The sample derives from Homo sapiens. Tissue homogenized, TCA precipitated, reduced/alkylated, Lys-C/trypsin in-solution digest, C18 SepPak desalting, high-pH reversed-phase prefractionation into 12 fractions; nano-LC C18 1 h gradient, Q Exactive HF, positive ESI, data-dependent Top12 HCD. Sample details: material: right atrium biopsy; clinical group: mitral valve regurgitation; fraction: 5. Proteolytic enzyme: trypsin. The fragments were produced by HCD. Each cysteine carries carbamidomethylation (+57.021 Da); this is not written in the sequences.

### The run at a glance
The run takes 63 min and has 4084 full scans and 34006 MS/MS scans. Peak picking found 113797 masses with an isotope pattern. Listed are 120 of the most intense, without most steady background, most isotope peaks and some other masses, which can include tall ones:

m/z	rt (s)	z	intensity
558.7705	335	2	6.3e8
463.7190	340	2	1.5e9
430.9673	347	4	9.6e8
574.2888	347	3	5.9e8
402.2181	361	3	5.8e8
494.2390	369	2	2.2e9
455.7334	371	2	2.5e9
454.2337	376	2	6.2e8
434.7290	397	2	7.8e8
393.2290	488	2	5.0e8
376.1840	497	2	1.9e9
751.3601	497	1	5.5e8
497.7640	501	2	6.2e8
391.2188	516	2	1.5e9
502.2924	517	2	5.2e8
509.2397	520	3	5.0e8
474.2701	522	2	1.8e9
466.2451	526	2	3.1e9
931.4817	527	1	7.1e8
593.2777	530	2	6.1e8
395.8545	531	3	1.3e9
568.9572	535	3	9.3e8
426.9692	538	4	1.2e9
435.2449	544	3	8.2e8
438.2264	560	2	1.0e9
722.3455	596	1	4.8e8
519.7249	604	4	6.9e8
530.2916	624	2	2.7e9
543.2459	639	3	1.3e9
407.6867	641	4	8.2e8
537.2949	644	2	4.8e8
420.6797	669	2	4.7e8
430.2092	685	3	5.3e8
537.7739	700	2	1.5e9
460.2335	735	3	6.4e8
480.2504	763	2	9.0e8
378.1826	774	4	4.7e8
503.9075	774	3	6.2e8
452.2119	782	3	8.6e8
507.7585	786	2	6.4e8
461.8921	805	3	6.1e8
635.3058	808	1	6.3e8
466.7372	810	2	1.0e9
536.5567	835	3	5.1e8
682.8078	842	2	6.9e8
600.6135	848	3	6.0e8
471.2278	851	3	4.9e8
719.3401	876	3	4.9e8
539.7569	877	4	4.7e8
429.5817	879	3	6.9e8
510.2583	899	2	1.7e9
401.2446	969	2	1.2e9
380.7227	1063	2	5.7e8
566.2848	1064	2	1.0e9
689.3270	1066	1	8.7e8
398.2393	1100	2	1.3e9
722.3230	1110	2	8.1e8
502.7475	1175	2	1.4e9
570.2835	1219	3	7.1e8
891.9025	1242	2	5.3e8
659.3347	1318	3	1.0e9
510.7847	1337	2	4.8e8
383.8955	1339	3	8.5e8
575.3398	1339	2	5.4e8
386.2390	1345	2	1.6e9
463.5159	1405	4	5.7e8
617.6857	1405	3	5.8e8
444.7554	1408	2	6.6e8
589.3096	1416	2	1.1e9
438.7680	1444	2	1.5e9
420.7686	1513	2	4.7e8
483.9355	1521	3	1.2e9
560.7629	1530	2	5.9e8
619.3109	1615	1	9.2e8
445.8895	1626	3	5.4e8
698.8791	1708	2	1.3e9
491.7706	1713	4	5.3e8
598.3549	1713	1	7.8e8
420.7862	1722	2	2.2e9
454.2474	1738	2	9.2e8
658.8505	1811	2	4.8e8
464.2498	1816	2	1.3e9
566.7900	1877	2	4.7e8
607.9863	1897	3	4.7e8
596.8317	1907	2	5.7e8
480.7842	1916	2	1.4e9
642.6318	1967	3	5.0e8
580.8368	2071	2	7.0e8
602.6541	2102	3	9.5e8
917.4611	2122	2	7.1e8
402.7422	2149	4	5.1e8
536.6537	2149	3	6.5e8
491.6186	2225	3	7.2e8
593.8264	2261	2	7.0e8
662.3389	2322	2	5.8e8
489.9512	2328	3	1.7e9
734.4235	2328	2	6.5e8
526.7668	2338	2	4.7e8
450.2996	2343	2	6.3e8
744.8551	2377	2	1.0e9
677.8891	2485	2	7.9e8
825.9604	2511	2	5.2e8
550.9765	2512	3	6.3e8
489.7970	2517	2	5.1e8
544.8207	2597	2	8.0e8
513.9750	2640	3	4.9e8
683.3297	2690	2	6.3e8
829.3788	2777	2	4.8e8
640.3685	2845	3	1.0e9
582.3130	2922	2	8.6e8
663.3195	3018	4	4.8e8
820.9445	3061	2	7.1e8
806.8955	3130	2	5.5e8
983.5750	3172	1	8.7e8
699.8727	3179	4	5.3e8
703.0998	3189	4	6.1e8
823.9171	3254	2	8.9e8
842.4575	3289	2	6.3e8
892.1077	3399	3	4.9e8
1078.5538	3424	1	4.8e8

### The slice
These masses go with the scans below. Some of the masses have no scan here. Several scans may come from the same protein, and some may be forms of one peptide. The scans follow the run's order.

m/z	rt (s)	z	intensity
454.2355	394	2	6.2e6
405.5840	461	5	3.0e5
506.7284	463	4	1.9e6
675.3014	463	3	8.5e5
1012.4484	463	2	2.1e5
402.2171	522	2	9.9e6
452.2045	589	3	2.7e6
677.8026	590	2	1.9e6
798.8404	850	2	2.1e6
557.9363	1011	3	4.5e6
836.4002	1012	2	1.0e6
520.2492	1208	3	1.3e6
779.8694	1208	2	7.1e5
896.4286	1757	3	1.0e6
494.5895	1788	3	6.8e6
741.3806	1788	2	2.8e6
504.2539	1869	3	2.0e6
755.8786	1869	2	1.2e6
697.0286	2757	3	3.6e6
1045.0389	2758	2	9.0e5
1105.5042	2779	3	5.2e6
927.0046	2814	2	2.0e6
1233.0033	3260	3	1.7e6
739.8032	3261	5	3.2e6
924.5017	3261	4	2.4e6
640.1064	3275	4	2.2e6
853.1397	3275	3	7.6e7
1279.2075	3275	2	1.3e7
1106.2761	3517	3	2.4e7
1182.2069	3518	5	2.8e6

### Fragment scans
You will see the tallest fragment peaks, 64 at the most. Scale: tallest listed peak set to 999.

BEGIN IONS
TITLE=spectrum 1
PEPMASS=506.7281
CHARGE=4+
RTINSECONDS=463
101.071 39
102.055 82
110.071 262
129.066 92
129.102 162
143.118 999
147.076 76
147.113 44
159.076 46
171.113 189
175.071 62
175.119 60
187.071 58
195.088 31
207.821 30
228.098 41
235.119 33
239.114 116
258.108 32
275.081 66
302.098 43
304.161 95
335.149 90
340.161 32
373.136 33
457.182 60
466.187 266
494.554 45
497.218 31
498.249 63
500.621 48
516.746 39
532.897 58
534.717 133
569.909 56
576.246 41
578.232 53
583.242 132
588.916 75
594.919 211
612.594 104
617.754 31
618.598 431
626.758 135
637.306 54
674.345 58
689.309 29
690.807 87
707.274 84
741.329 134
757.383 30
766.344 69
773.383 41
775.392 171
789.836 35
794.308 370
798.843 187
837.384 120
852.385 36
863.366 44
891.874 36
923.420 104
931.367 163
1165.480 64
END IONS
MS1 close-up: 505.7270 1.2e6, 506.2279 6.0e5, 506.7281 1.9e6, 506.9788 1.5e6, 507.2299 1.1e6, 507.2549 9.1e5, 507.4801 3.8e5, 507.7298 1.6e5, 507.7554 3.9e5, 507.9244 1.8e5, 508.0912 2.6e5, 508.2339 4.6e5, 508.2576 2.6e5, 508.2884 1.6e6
Peak identities: y1 +R = 175.12, y2 +C = 335.15, y4 +NE = 578.23, y5 +E = 707.27, y6 +S = 794.31, y7 +H = 931.37, y7^2 = 466.19, y8^2 +H = 534.72, y9 +P = 1165.48, y9^2 = 583.24, y10^2 +S = 626.76, y11^2 +K = 690.81, y12^2 +T = 741.33, y12^3 = 494.55, y13^2 +D = 798.84, y13^3 = 532.90, y14^2 +E = 863.37, y15^2 +G = 891.87, y15^3 = 594.92, y16^3 +A = 618.60, b2 +GI = 171.11, y7-18^2 = 457.18, y10-18^2 = 617.75, y13-18^2 = 789.84, a2 = 143.12, internal AG-28 = 101.07, internal AG = 129.07, internal GE-28 = 159.08, internal GE = 187.07, internal PH = 235.12, internal AGE = 258.11, internal GED = 302.10, internal ENE = 373.14, Imm-E = 102.06, Imm-H = 110.07
Peptide matches:
- GIAGEDTKSPHHSENECR | near certain, 99%
From: A-kinase anchor protein SPHKAP (SPHKAP, Q2M3C7)

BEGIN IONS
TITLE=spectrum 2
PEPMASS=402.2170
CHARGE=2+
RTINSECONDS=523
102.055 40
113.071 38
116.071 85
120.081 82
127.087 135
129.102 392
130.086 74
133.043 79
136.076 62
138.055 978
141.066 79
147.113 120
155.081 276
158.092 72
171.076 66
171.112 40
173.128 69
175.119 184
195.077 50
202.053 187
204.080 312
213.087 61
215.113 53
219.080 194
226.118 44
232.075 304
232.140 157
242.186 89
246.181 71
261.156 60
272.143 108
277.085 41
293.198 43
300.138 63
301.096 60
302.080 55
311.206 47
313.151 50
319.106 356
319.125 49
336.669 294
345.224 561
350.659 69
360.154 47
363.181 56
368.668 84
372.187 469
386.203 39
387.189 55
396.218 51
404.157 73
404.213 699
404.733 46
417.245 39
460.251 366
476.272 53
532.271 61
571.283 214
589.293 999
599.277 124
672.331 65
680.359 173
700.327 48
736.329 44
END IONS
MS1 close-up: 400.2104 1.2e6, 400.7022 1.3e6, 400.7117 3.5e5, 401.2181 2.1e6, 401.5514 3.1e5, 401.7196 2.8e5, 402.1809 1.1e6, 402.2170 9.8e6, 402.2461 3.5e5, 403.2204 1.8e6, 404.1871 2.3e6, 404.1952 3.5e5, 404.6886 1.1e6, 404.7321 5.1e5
Peak identities: y1 +R = 175.12, y3 +VA = 345.22, y4 +D = 460.25, y5 +E = 589.29, y1-17 = 158.09, y5-18 = 571.28, Imm-E = 102.06
Peptide matches:
- TLEDVAR | likely, 75%
From: Coiled-coil domain-containing protein 8 (CCDC8, Q9H0W5), if the peptide is right

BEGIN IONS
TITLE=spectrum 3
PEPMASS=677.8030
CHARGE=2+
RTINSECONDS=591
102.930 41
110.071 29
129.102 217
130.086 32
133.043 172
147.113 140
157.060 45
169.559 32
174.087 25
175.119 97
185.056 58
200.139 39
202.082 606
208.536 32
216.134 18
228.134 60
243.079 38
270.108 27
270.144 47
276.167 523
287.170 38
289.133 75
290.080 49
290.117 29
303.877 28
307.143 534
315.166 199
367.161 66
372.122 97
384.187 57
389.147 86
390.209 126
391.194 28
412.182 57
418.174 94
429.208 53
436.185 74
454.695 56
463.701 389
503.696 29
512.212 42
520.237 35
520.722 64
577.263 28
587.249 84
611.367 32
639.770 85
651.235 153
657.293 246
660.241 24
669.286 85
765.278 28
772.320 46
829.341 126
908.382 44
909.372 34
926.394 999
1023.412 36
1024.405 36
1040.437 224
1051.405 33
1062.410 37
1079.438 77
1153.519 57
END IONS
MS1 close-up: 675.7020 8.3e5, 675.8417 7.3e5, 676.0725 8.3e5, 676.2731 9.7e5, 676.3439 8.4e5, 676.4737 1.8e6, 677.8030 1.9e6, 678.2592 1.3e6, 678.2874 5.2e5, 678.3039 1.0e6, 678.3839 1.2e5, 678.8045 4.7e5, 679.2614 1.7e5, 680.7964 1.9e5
Peak identities: y1 +R = 175.12, y2 +T = 276.17, y3 +D = 391.19, y4 +E = 520.24, y5 +H = 657.29, y6 +D = 772.32, y7 +G = 829.34, y8 +P = 926.39, y8^2 = 463.70, y9 +N = 1040.44, y9^2 = 520.72, y10 +L = 1153.52, y10^2 = 577.26, b2 +SN = 202.08, b3 +L = 315.17, b4 +N = 429.21, b10 = 1079.44, y8-18 = 908.38, y8-17 = 909.37, y8-18^2 = 454.70, y9-17 = 1023.41, y9-17^2 = 512.21, b2-17 = 185.06, b4-17 = 412.18, b10-17 = 1062.41, a2 = 174.09, a3 = 287.17, prec-17^2 = 669.29, internal NL-28 = 200.14, internal NL = 228.13, internal PGD = 270.11, internal PGDHED = 651.24, Imm-H = 110.07
Peptide matches:
- SNLNPGDHEDTR | near certain, 99%
From: A-kinase anchor protein SPHKAP (SPHKAP, Q2M3C7)

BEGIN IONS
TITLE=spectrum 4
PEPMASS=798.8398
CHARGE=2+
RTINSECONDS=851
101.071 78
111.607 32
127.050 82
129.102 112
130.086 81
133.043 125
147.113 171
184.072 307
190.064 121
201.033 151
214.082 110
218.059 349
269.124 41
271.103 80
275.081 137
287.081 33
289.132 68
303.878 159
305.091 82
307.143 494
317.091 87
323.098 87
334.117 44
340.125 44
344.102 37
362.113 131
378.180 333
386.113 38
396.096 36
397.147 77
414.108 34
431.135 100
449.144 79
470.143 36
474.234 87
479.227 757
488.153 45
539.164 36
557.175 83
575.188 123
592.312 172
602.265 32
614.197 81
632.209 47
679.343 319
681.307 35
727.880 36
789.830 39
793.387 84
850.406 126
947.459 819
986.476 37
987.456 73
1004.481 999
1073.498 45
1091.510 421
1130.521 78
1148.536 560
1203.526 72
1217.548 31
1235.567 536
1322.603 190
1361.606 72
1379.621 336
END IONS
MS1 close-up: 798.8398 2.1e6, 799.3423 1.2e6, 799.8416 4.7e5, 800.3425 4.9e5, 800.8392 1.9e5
Peak identities: y1 +K = 147.11, y2 +C = 307.14, y3 +A = 378.18, y4 +T = 479.23, y5 +I = 592.31, y6 +S = 679.34, y7 +N = 793.39, y8 +G = 850.41, y9 +P = 947.46, y9^2 = 474.23, y10 +G = 1004.48, y11 +S = 1091.51, y12 +G = 1148.54, y13 +S = 1235.57, y14 +S = 1322.60, y15 +G = 1379.62, b2 +GC = 218.06, b3 +G = 275.08, b4 +S = 362.11, b5 +S = 449.14, y1-18 = 129.10, y1-17 = 130.09, y2-18 = 289.13, y10-18 = 986.48, y10-17 = 987.46, y11-18 = 1073.50, y12-18 = 1130.52, y13-18 = 1217.55, y15-18 = 1361.61, y15-18^2 = 681.31, b4-18 = 344.10, b5-18 = 431.14, b6-18 = 488.15, b7-18 = 575.19, b8-18 = 632.21, a2 = 190.06, a4 = 334.12, prec-18^2 = 789.83, internal PGN = 269.12, internal CGS-18 = 287.08, internal CGS = 305.09, Imm-C(cam) = 133.04
Peptide matches:
- GCGSSGSGPGNSITACK | near certain, 99%
From: A-kinase anchor protein SPHKAP (SPHKAP, Q2M3C7)

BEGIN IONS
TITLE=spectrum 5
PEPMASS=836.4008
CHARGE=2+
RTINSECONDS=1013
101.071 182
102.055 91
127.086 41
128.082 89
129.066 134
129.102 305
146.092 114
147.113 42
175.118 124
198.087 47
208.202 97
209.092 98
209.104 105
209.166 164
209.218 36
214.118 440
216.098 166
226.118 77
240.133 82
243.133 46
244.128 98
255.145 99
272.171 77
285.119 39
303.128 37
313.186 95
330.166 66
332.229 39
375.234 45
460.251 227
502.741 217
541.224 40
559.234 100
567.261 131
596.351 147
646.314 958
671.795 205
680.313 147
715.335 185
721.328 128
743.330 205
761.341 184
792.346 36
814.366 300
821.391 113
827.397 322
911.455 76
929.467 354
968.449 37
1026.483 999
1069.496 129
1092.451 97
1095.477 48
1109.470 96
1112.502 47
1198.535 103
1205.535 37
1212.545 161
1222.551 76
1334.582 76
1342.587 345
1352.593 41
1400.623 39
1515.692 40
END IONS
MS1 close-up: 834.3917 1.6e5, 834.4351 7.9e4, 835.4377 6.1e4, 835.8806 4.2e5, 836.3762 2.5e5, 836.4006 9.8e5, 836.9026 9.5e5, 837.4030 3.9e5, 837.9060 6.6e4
Peak identities: y1 +R = 175.12, y2 +P = 272.17, y4 +TS = 460.25, y6 +GE = 646.31, y7 +N[Deamidated] = 761.34, y9^2 +SR = 502.74, y10^2 +E = 567.26, y12^2 +PE = 680.31, b2 +VN = 214.12, b3 +V = 313.19, b8 = 911.46, b9 +N[Deamidated] = 1026.48, b11 +GE = 1212.55, b13 +TS = 1400.62, y2-17 = 255.15, y7-18 = 743.33, y12-17 = 1342.59, y12-17^2 = 671.80, y13-17^2 = 721.33, prec-18^2 = 827.40, Imm-E = 102.06
Peptide matches:
- VNVPEESRN[Deamidated]GETSPR | near certain, 99%
From: Gamma-adducin (ADD3, Q9UEY8)

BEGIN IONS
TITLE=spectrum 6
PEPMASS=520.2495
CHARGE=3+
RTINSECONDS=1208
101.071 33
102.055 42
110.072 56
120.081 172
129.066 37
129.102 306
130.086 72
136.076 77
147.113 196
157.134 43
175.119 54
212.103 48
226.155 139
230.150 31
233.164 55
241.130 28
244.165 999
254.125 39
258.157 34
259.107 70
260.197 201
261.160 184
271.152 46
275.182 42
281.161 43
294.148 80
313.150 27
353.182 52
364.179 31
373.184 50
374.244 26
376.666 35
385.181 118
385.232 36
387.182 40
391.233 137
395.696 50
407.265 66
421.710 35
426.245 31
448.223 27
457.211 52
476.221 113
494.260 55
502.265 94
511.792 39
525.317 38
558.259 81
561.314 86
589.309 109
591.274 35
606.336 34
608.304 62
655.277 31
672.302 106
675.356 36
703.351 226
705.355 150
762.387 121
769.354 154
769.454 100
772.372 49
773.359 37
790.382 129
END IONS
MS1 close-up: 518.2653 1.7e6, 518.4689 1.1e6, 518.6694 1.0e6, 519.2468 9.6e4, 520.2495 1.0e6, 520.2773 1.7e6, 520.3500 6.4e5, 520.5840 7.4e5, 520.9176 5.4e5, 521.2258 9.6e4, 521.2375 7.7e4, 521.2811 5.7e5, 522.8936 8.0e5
Peak identities: y1 +K = 147.11, y2 +M[Oxidation] = 294.15, y3 +Y = 457.21, y4 +T = 558.26, y5 +N = 672.30, y6 +P = 769.35, y6^2 = 385.18, b2 +TR = 258.16, b3 +W[Dioxidation] = 476.22, b4 +L = 589.31, b5 +N = 703.35, b6 +S = 790.38, b6^2 = 395.70, y1-18 = 129.10, y1-17 = 130.09, y2-64 = 230.15, y4-64 = 494.26, y5-64 = 608.30, y5-17 = 655.28, y6-64 = 705.36, y6-64^2 = 353.18, y6-17^2 = 376.67, b2-17 = 241.13, b6-18 = 772.37, b6-17 = 773.36, b6-17^2 = 387.18, a4 = 561.31, a5 = 675.36, a6 = 762.39, internal PNT = 313.15, Imm-Y = 136.08
Peptide matches:
- TRW[Dioxidation]LNSPNTYM[Oxidation]K | very likely, 90%
From: Gamma-adducin (ADD3, Q9UEY8)

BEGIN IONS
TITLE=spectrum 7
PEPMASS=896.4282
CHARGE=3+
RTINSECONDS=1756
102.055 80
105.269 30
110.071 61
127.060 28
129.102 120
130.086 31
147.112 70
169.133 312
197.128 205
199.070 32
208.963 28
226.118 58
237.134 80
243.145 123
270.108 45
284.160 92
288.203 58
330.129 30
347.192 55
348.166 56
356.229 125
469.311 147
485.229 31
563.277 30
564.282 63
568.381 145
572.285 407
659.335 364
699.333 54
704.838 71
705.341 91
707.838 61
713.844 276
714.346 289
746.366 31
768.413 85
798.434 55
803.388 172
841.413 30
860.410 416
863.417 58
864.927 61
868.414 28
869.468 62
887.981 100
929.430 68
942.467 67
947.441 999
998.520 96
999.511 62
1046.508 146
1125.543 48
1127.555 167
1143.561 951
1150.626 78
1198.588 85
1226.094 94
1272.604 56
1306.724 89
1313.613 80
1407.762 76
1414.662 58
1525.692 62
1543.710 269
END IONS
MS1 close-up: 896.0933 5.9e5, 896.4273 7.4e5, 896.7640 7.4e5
Peak identities: y1 +K = 147.11, y3 +AE = 347.19, y6 +PSQ = 659.34, y7 +S = 746.37, y8 +G = 803.39, y9 +G = 860.41, y10 +S = 947.44, y11 +V = 1046.51, y12 +P = 1143.56, y12^2 = 572.29, y13 +E = 1272.60, b2 +NK = 243.15, b3 +I = 356.23, b4 +I = 469.31, b5 +V = 568.38, b7 +DD = 798.43, b8 +A = 869.47, b9 +E = 998.52, b10 +E = 1127.56, b10^2 = 564.28, b11 +A = 1198.59, b12 +D = 1313.61, b13 +T = 1414.66, b13^2 = 707.84, b14 +E = 1543.71, y1-18 = 129.10, y1-17 = 130.09, y10-18 = 929.43, y12-18 = 1125.54, y12-18^2 = 563.28, b2-17 = 226.12, b14-18 = 1525.69, internal PV-28 = 169.13, internal PV = 197.13, internal PVS = 284.16, internal VDD = 330.13, Imm-E = 102.06
Peptide matches:
- NKIIVDDAEEADTEPVSGGSPSQAEK isolated at M+1 | near certain, 99%
From: A-kinase anchor protein SPHKAP (SPHKAP, Q2M3C7)

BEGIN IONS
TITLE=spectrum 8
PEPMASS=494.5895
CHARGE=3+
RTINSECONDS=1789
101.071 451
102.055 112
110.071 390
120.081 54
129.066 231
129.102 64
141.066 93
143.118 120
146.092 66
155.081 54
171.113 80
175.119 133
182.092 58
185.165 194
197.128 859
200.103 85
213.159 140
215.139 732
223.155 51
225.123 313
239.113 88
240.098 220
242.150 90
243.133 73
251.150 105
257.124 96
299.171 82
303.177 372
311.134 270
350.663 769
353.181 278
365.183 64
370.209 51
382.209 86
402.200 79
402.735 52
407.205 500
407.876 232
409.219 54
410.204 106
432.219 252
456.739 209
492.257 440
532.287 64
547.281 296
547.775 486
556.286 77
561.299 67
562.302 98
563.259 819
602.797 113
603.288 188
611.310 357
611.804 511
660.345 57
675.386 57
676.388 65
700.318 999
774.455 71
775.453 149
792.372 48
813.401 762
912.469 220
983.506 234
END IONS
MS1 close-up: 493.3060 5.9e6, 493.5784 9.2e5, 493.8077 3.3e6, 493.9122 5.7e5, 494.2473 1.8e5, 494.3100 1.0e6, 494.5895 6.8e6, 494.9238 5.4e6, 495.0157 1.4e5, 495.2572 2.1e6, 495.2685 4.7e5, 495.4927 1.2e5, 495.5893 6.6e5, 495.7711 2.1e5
Peak identities: y1 +R = 175.12, y2 +Q = 303.18, y3 +E = 432.22, y4 +M = 563.26, y5 +H = 700.32, y5^2 = 350.66, y6 +L = 813.40, y6^2 = 407.21, y7 +V = 912.47, y7^2 = 456.74, y8 +A = 983.51, y8^2 = 492.26, y9^2 +Q = 556.29, b2 +EL = 243.13, y9-18^2 = 547.28, y9-17^2 = 547.78, y10-18^2 = 611.31, y10-17^2 = 611.80, b2-18 = 225.12, b3-18 = 353.18, a1 = 102.06, a2 = 215.14, internal AV-28 = 143.12, internal AV = 171.11, internal VL-28 = 185.17, internal QA = 200.10, internal VL = 213.16, internal LH-28 = 223.16, internal LQ = 242.15, internal LH = 251.15, internal QQ = 257.12, internal QAV = 299.17, internal LQQ = 370.21, Imm-Q = 101.07, Imm-H = 110.07
Peptide matches:
- ELQQAVLHMEQR | near certain, 99%
From: Nucleobindin-1 (NUCB1, Q02818)

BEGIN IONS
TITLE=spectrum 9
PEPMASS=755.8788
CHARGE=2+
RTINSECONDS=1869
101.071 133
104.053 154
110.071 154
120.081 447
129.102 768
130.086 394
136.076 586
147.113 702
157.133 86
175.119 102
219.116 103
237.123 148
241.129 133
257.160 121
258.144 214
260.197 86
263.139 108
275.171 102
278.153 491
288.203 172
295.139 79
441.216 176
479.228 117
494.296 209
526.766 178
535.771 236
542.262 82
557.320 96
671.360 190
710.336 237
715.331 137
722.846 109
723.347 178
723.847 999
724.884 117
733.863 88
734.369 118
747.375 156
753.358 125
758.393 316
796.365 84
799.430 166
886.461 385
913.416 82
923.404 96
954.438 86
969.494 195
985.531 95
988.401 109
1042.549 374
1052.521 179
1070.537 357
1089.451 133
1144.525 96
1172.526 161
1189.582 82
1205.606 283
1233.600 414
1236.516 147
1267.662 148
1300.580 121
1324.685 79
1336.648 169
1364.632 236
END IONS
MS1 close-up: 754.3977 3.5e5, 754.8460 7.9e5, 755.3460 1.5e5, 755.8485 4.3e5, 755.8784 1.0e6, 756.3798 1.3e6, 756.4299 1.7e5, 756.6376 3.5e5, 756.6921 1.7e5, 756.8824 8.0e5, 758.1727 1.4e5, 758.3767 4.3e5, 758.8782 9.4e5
Peak identities: y1 +K = 147.11, y2 +M = 278.15, y3 +Y = 441.22, y4 +T = 542.26, y6 +PN = 753.36, y8 +NS = 954.44, b4 = 557.32, b5 +N = 671.36, b6 +S = 758.39, b8 +PN = 969.49, b9 +T = 1070.54, b9^2 = 535.77, b10 +Y = 1233.60, b11 +M = 1364.63, y1-18 = 129.10, y1-17 = 130.09, b2-17 = 241.13, b9-18 = 1052.52, b9-18^2 = 526.77, a10 = 1205.61, a11 = 1336.65, Imm-M = 104.05, Imm-Y = 136.08
Peptide matches:
- TRWLNSPNTYMK | near certain, 99%
From: Gamma-adducin (ADD3, Q9UEY8)

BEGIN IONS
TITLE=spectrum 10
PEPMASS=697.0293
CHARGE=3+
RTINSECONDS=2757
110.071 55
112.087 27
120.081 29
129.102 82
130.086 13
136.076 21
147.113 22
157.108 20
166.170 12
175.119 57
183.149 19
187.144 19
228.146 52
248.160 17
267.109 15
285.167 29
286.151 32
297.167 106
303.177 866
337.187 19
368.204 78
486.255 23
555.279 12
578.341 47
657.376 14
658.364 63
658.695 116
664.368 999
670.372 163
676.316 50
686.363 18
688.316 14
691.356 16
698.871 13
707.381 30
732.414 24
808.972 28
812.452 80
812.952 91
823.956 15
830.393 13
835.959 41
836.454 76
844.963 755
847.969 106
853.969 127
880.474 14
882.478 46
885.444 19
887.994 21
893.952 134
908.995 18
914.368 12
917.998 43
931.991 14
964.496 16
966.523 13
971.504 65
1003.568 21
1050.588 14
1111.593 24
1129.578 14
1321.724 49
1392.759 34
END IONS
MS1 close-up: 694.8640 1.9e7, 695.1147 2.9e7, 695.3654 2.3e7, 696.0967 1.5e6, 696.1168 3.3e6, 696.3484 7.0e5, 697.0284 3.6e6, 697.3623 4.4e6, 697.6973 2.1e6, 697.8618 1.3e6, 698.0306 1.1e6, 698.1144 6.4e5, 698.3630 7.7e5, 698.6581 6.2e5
Peak identities: y1 +R = 175.12, y2 +Q = 303.18, y13^2 = 707.38, y15^2 +PL = 812.45, y16^2 +A = 847.97, b2 +RA = 228.15, b6 = 676.32, b8 +PG = 830.39, b17^2 = 893.95, y1-18 = 157.11, y2-18 = 285.17, y2-17 = 286.15, y8-17 = 971.50, y8-17^2 = 486.26, y10-17 = 1129.58, y13-17^2 = 698.87, y17-98^2 = 882.48, y18-98^2 = 918.00, b3-98 = 297.17, b4-98 = 368.20, b6-98 = 578.34, b8-98 = 732.41, b11-98 = 1003.57, b14-98^2 = 657.38, b17-98^2 = 844.96, b17-17^2 = 885.44, b18-98^2 = 909.00, prec-98^3 = 664.37, prec-17^3 = 691.36, internal PGRLFD = 686.36, Imm-R-17 = 112.09, Imm-F = 120.08, y15^2 M+1 = 812.95
Peptide matches:
- RAS[Phospho]APLPGLSAPGRLFDQR | near certain, 99%
From: Heat shock protein beta-6 (HSPB6, O14558)

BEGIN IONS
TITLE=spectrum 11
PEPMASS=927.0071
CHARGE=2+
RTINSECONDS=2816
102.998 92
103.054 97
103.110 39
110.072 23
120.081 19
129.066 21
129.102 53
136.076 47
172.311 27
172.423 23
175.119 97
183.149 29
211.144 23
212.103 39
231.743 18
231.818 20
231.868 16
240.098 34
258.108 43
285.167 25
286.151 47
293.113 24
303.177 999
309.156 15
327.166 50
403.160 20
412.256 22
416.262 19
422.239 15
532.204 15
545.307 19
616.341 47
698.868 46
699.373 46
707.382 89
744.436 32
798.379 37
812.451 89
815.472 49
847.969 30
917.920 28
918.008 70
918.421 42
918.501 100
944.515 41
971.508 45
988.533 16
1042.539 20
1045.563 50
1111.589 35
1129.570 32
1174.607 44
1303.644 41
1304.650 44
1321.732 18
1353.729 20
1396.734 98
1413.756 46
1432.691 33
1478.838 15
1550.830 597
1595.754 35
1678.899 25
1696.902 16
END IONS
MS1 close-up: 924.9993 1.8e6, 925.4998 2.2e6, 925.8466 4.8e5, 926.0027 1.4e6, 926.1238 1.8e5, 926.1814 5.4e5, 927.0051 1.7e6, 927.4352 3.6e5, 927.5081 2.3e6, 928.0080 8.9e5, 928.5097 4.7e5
Relative to scan 10, this peptide measures about 236.07 Da lighter. The peaks in common include scan 10's y1, y2, y13^2, y15^2 and y16^2.
Peak identities: y1 +R = 175.12, y2 +Q = 303.18, y8 = 988.53, y13 = 1413.76, y13^2 = 707.38, y15^2 +PL = 812.45, y16^2 +A = 847.97, b4 = 327.17, b16 = 1550.83, b17 +Q = 1678.90, y2-18 = 285.17, y2-17 = 286.15, y8-17 = 971.51, y9-17 = 1042.54, y10-17 = 1129.57, y13-17 = 1396.73, y13-17^2 = 698.87, b3-18 = 212.10, b4-18 = 309.16, b5-18 = 422.24, b11-18 = 944.52, internal PL-28 = 183.15, internal PL = 211.14, Imm-F = 120.08, y13-17^2 M+1 = 699.37
Peptide matches:
- ASAPLPGLSAPGRLFDQR | very likely, 90%
From: Heat shock protein beta-6 (HSPB6, O14558)

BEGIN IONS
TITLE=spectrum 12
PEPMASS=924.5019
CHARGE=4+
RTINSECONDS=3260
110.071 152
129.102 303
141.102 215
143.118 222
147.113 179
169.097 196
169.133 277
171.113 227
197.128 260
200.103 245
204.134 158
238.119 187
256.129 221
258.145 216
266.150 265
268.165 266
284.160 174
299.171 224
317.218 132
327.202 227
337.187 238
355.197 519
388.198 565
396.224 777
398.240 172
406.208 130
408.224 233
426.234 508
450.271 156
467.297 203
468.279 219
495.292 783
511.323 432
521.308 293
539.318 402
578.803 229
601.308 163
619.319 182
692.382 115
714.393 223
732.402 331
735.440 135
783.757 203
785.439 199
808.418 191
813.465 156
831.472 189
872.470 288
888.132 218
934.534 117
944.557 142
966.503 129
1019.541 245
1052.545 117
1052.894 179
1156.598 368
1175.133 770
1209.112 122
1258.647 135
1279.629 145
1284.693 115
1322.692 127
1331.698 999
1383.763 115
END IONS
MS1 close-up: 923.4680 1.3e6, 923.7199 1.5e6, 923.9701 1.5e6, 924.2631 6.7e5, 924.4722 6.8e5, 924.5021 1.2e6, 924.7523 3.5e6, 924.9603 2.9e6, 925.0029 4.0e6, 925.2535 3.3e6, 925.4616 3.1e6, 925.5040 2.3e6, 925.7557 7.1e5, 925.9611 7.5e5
Peak identities: y1 +K = 147.11, y3 +AV = 317.22, y7 = 785.44, y8 +S = 872.47, y9 +F = 1019.54, y10 +H = 1156.60, y10^2 = 578.80, y11 +K = 1284.69, y12 +V = 1383.76, y12^2 = 692.38, y19^3 = 732.40, y21^2 +PG = 1175.13, y21^3 = 783.76, y24^2 +PTD = 1331.70, y24^3 = 888.13, y29^3 = 1052.89, b2 +AP = 169.10, b3 +S = 256.13, b4 +V = 355.20, b5 +A = 426.23, b6 +L = 539.32, b8 +PV = 735.44, b10 +AQ = 934.53, y1-18 = 129.10, y24-18^2 = 1322.69, b3-18 = 238.12, b4-18 = 337.19, b5-18 = 408.22, b6-18 = 521.31, a2 = 141.10, a4 = 327.20, a5 = 398.24, a6 = 511.32, internal VA-28 = 143.12, internal PV-28 = 169.13, internal VA = 171.11, internal PV = 197.13, internal AQ = 200.10, internal SVA = 258.15, internal PSV-18 = 266.15, internal PVA = 268.17, internal PSV = 284.16, internal VAQ = 299.17, internal PVAQ = 396.22, internal PSVAL = 468.28, internal PVAQV = 495.29, Imm-H = 110.07
Peptide matches:
- APSVALPVAQVPTDPGHFSVLLDVKHFSPEEIAVK | near certain, 99%
From: Heat shock protein beta-6 (HSPB6, O14558)

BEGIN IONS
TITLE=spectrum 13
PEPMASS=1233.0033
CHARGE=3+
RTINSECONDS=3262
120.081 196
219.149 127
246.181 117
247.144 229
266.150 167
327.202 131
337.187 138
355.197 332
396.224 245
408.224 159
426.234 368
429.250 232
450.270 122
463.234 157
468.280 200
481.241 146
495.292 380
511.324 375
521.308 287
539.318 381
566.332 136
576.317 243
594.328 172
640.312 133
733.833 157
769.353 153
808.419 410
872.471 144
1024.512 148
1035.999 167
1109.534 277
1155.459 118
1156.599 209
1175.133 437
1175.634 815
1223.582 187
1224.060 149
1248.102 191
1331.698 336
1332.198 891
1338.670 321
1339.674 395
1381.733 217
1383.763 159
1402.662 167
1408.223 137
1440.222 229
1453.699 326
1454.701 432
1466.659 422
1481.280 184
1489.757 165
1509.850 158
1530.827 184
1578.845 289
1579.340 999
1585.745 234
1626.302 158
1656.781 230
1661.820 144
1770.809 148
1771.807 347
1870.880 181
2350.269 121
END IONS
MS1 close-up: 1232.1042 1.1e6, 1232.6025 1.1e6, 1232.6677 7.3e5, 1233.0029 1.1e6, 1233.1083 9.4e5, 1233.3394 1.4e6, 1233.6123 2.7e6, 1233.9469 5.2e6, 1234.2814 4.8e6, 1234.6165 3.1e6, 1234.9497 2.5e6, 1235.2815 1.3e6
Peak identities: y2 +VK = 246.18, y8 = 872.47, y10 +HF = 1156.60, y12 +VK = 1383.76, y21^2 = 1175.13, y24^2 +PTD = 1331.70, y29^2 = 1578.85, b4 = 355.20, b5 +A = 426.23, b6 +L = 539.32, b4-18 = 337.19, b5-18 = 408.22, b6-18 = 521.31, a4 = 327.20, a6 = 511.32, internal PVAQ = 396.22, internal PSVAL = 468.28, internal PVAQV = 495.29, Imm-F = 120.08, y21^2 M+1 = 1175.63, y24^2 M+1 = 1332.20, y29^2 M+1 = 1579.34
Peptide matches:
- APSVALPVAQVPTDPGHFSVLLDVKHFSPEEIAVK isolated at M+2 | likely, 80%
- APSVALPVAQ[Deamidated]VPTDPGHFSVLLDVKHFSPEEIAVK isolated at M+1 | long shot, 10%
Deamidation and a 13C precursor both add about 1 Da.
From: Heat shock protein beta-6 (HSPB6, O14558)

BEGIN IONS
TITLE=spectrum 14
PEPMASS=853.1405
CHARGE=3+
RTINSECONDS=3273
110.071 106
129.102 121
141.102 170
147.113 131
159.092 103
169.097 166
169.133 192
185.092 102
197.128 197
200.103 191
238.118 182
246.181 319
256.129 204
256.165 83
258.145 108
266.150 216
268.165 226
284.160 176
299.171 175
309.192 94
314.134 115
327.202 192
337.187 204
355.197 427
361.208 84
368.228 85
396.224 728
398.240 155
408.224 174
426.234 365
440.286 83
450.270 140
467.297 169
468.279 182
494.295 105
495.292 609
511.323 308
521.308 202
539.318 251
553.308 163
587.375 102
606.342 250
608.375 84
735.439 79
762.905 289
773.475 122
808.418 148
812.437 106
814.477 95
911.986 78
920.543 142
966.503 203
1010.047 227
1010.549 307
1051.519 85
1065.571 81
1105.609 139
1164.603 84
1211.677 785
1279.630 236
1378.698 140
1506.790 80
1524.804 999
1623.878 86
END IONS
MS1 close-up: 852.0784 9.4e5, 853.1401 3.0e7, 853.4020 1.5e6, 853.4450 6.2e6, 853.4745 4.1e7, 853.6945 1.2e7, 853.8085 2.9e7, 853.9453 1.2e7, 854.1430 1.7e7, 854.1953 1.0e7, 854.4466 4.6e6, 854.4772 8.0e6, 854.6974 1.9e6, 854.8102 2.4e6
Relative to scan 12, this peptide measures about 1137.58 Da lighter. Shared peaks include that scan's b2, b3, b4, b5, b6, b8 and y1. Shifted by that mass, divided by the ion's charge: that scan's y12 to 246.18 (y2 here), y21^2 to 606.34 (y11^2 here), y24^2 to 762.91 (y14^2 here).
Peak identities: y1 +K = 147.11, y2 +V = 246.18, y3 +D = 361.21, y5 +LL = 587.38, y7 +SV = 773.48, y8 +F = 920.54, y11 +PGH = 1211.68, y11^2 = 606.34, y14 +PTD = 1524.80, y14^2 = 762.91, y15 +V = 1623.88, y15^2 = 812.44, y17^2 +AQ = 911.99, y19^2 +PV = 1010.05, b2 +AP = 169.10, b3 +S = 256.13, b4 +V = 355.20, b5 +A = 426.23, b6 +L = 539.32, b8 +PV = 735.44, y1-18 = 129.10, y14-18 = 1506.79, b3-18 = 238.12, b4-18 = 337.19, b5-18 = 408.22, b6-18 = 521.31, a2 = 141.10, a4 = 327.20, a5 = 398.24, a6 = 511.32, internal PV-28 = 169.13, internal PS = 185.09, internal PV = 197.13, internal AQ = 200.10, internal SVA = 258.15, internal PSV-18 = 266.15, internal PVA = 268.17, internal PSV = 284.16, internal VAQ = 299.17, internal PTD = 314.13, internal PVAQ = 396.22, internal PSVAL = 468.28, internal PVAQV = 495.29, Imm-H = 110.07, y19^2 M+1 = 1010.55
Peptide matches:
- APSVALPVAQVPTDPGHFSVLLDVK | near certain, 99%
From: Heat shock protein beta-6 (HSPB6, O14558)

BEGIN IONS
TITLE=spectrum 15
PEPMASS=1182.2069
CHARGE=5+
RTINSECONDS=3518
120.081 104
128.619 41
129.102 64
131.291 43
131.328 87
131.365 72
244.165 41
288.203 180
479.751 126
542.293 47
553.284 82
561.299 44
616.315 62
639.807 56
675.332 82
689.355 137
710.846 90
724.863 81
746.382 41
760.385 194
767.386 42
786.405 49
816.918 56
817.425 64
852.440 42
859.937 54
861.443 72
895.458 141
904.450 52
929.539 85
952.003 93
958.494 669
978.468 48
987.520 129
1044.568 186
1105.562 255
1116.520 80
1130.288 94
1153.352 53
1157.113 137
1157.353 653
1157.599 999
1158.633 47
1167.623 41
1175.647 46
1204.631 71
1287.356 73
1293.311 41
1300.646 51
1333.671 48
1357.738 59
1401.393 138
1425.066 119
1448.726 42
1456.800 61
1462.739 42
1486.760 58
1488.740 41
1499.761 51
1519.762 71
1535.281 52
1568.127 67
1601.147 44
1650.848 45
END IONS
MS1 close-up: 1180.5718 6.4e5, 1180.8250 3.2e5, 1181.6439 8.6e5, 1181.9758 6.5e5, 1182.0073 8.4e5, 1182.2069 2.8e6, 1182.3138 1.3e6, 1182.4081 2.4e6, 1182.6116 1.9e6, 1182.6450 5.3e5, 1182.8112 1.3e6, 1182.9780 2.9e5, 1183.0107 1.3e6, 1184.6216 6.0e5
Peak identities: no assignments
Peptide matches: unknown

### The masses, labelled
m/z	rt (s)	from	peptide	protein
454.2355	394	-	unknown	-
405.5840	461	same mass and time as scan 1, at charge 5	GIAGEDTKSPHHSENECR	SPHKAP
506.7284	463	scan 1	GIAGEDTKSPHHSENECR	SPHKAP
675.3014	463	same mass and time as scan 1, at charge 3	GIAGEDTKSPHHSENECR	SPHKAP
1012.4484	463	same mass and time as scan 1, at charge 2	GIAGEDTKSPHHSENECR	SPHKAP
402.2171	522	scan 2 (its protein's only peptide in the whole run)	TLEDVAR (uncertain)	CCDC8, if the peptide is right (rests on one peptide)
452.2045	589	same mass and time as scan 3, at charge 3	SNLNPGDHEDTR	SPHKAP
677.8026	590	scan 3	SNLNPGDHEDTR	SPHKAP
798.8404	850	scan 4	GCGSSGSGPGNSITACK	SPHKAP
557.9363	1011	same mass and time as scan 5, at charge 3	VNVPEESRN[Deamidated]GETSPR	ADD3
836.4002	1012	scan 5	VNVPEESRN[Deamidated]GETSPR	ADD3
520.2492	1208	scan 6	TRW[Dioxidation]LNSPNTYM[Oxidation]K	ADD3
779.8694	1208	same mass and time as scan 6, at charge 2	TRW[Dioxidation]LNSPNTYM[Oxidation]K	ADD3
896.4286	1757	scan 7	NKIIVDDAEEADTEPVSGGSPSQAEK isolated at M+1	SPHKAP
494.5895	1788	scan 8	ELQQAVLHMEQR	NUCB1
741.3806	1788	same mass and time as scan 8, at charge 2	ELQQAVLHMEQR	NUCB1
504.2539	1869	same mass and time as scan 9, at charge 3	TRWLNSPNTYMK	ADD3
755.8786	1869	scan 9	TRWLNSPNTYMK	ADD3
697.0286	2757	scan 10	RAS[Phospho]APLPGLSAPGRLFDQR	HSPB6
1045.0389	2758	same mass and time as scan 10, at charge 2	RAS[Phospho]APLPGLSAPGRLFDQR	HSPB6
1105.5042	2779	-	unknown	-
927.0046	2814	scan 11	ASAPLPGLSAPGRLFDQR	HSPB6
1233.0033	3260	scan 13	APSVALPVAQVPTDPGHFSVLLDVKHFSPEEIAVK isolated at M+2 (uncertain)	HSPB6
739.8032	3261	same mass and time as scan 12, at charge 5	APSVALPVAQVPTDPGHFSVLLDVKHFSPEEIAVK	HSPB6
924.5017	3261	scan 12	APSVALPVAQVPTDPGHFSVLLDVKHFSPEEIAVK	HSPB6
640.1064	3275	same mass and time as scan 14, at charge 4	APSVALPVAQVPTDPGHFSVLLDVK	HSPB6
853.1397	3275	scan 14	APSVALPVAQVPTDPGHFSVLLDVK	HSPB6
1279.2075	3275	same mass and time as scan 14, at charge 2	APSVALPVAQVPTDPGHFSVLLDVK	HSPB6
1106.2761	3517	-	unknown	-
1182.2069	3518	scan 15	unknown	-

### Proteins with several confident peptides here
- Scans 1, 3, 4 and 7: 4 peptides of A-kinase anchor protein SPHKAP (SPHKAP, Q2M3C7). These scans cover residues 29-45, 364-375, 837-854 and 1321-1346 of its 1700 residues.
- Scans 5, 6 and 9: 2 peptides of Gamma-adducin (ADD3, Q9UEY8). These scans cover residues 437-463 of its 706 residues.
- Scans 10, 11, 12, 13 and 14: 4 peptides of Heat shock protein beta-6 (HSPB6, O14558). These scans cover residues 14-32 and 57-91 of its 160 residues.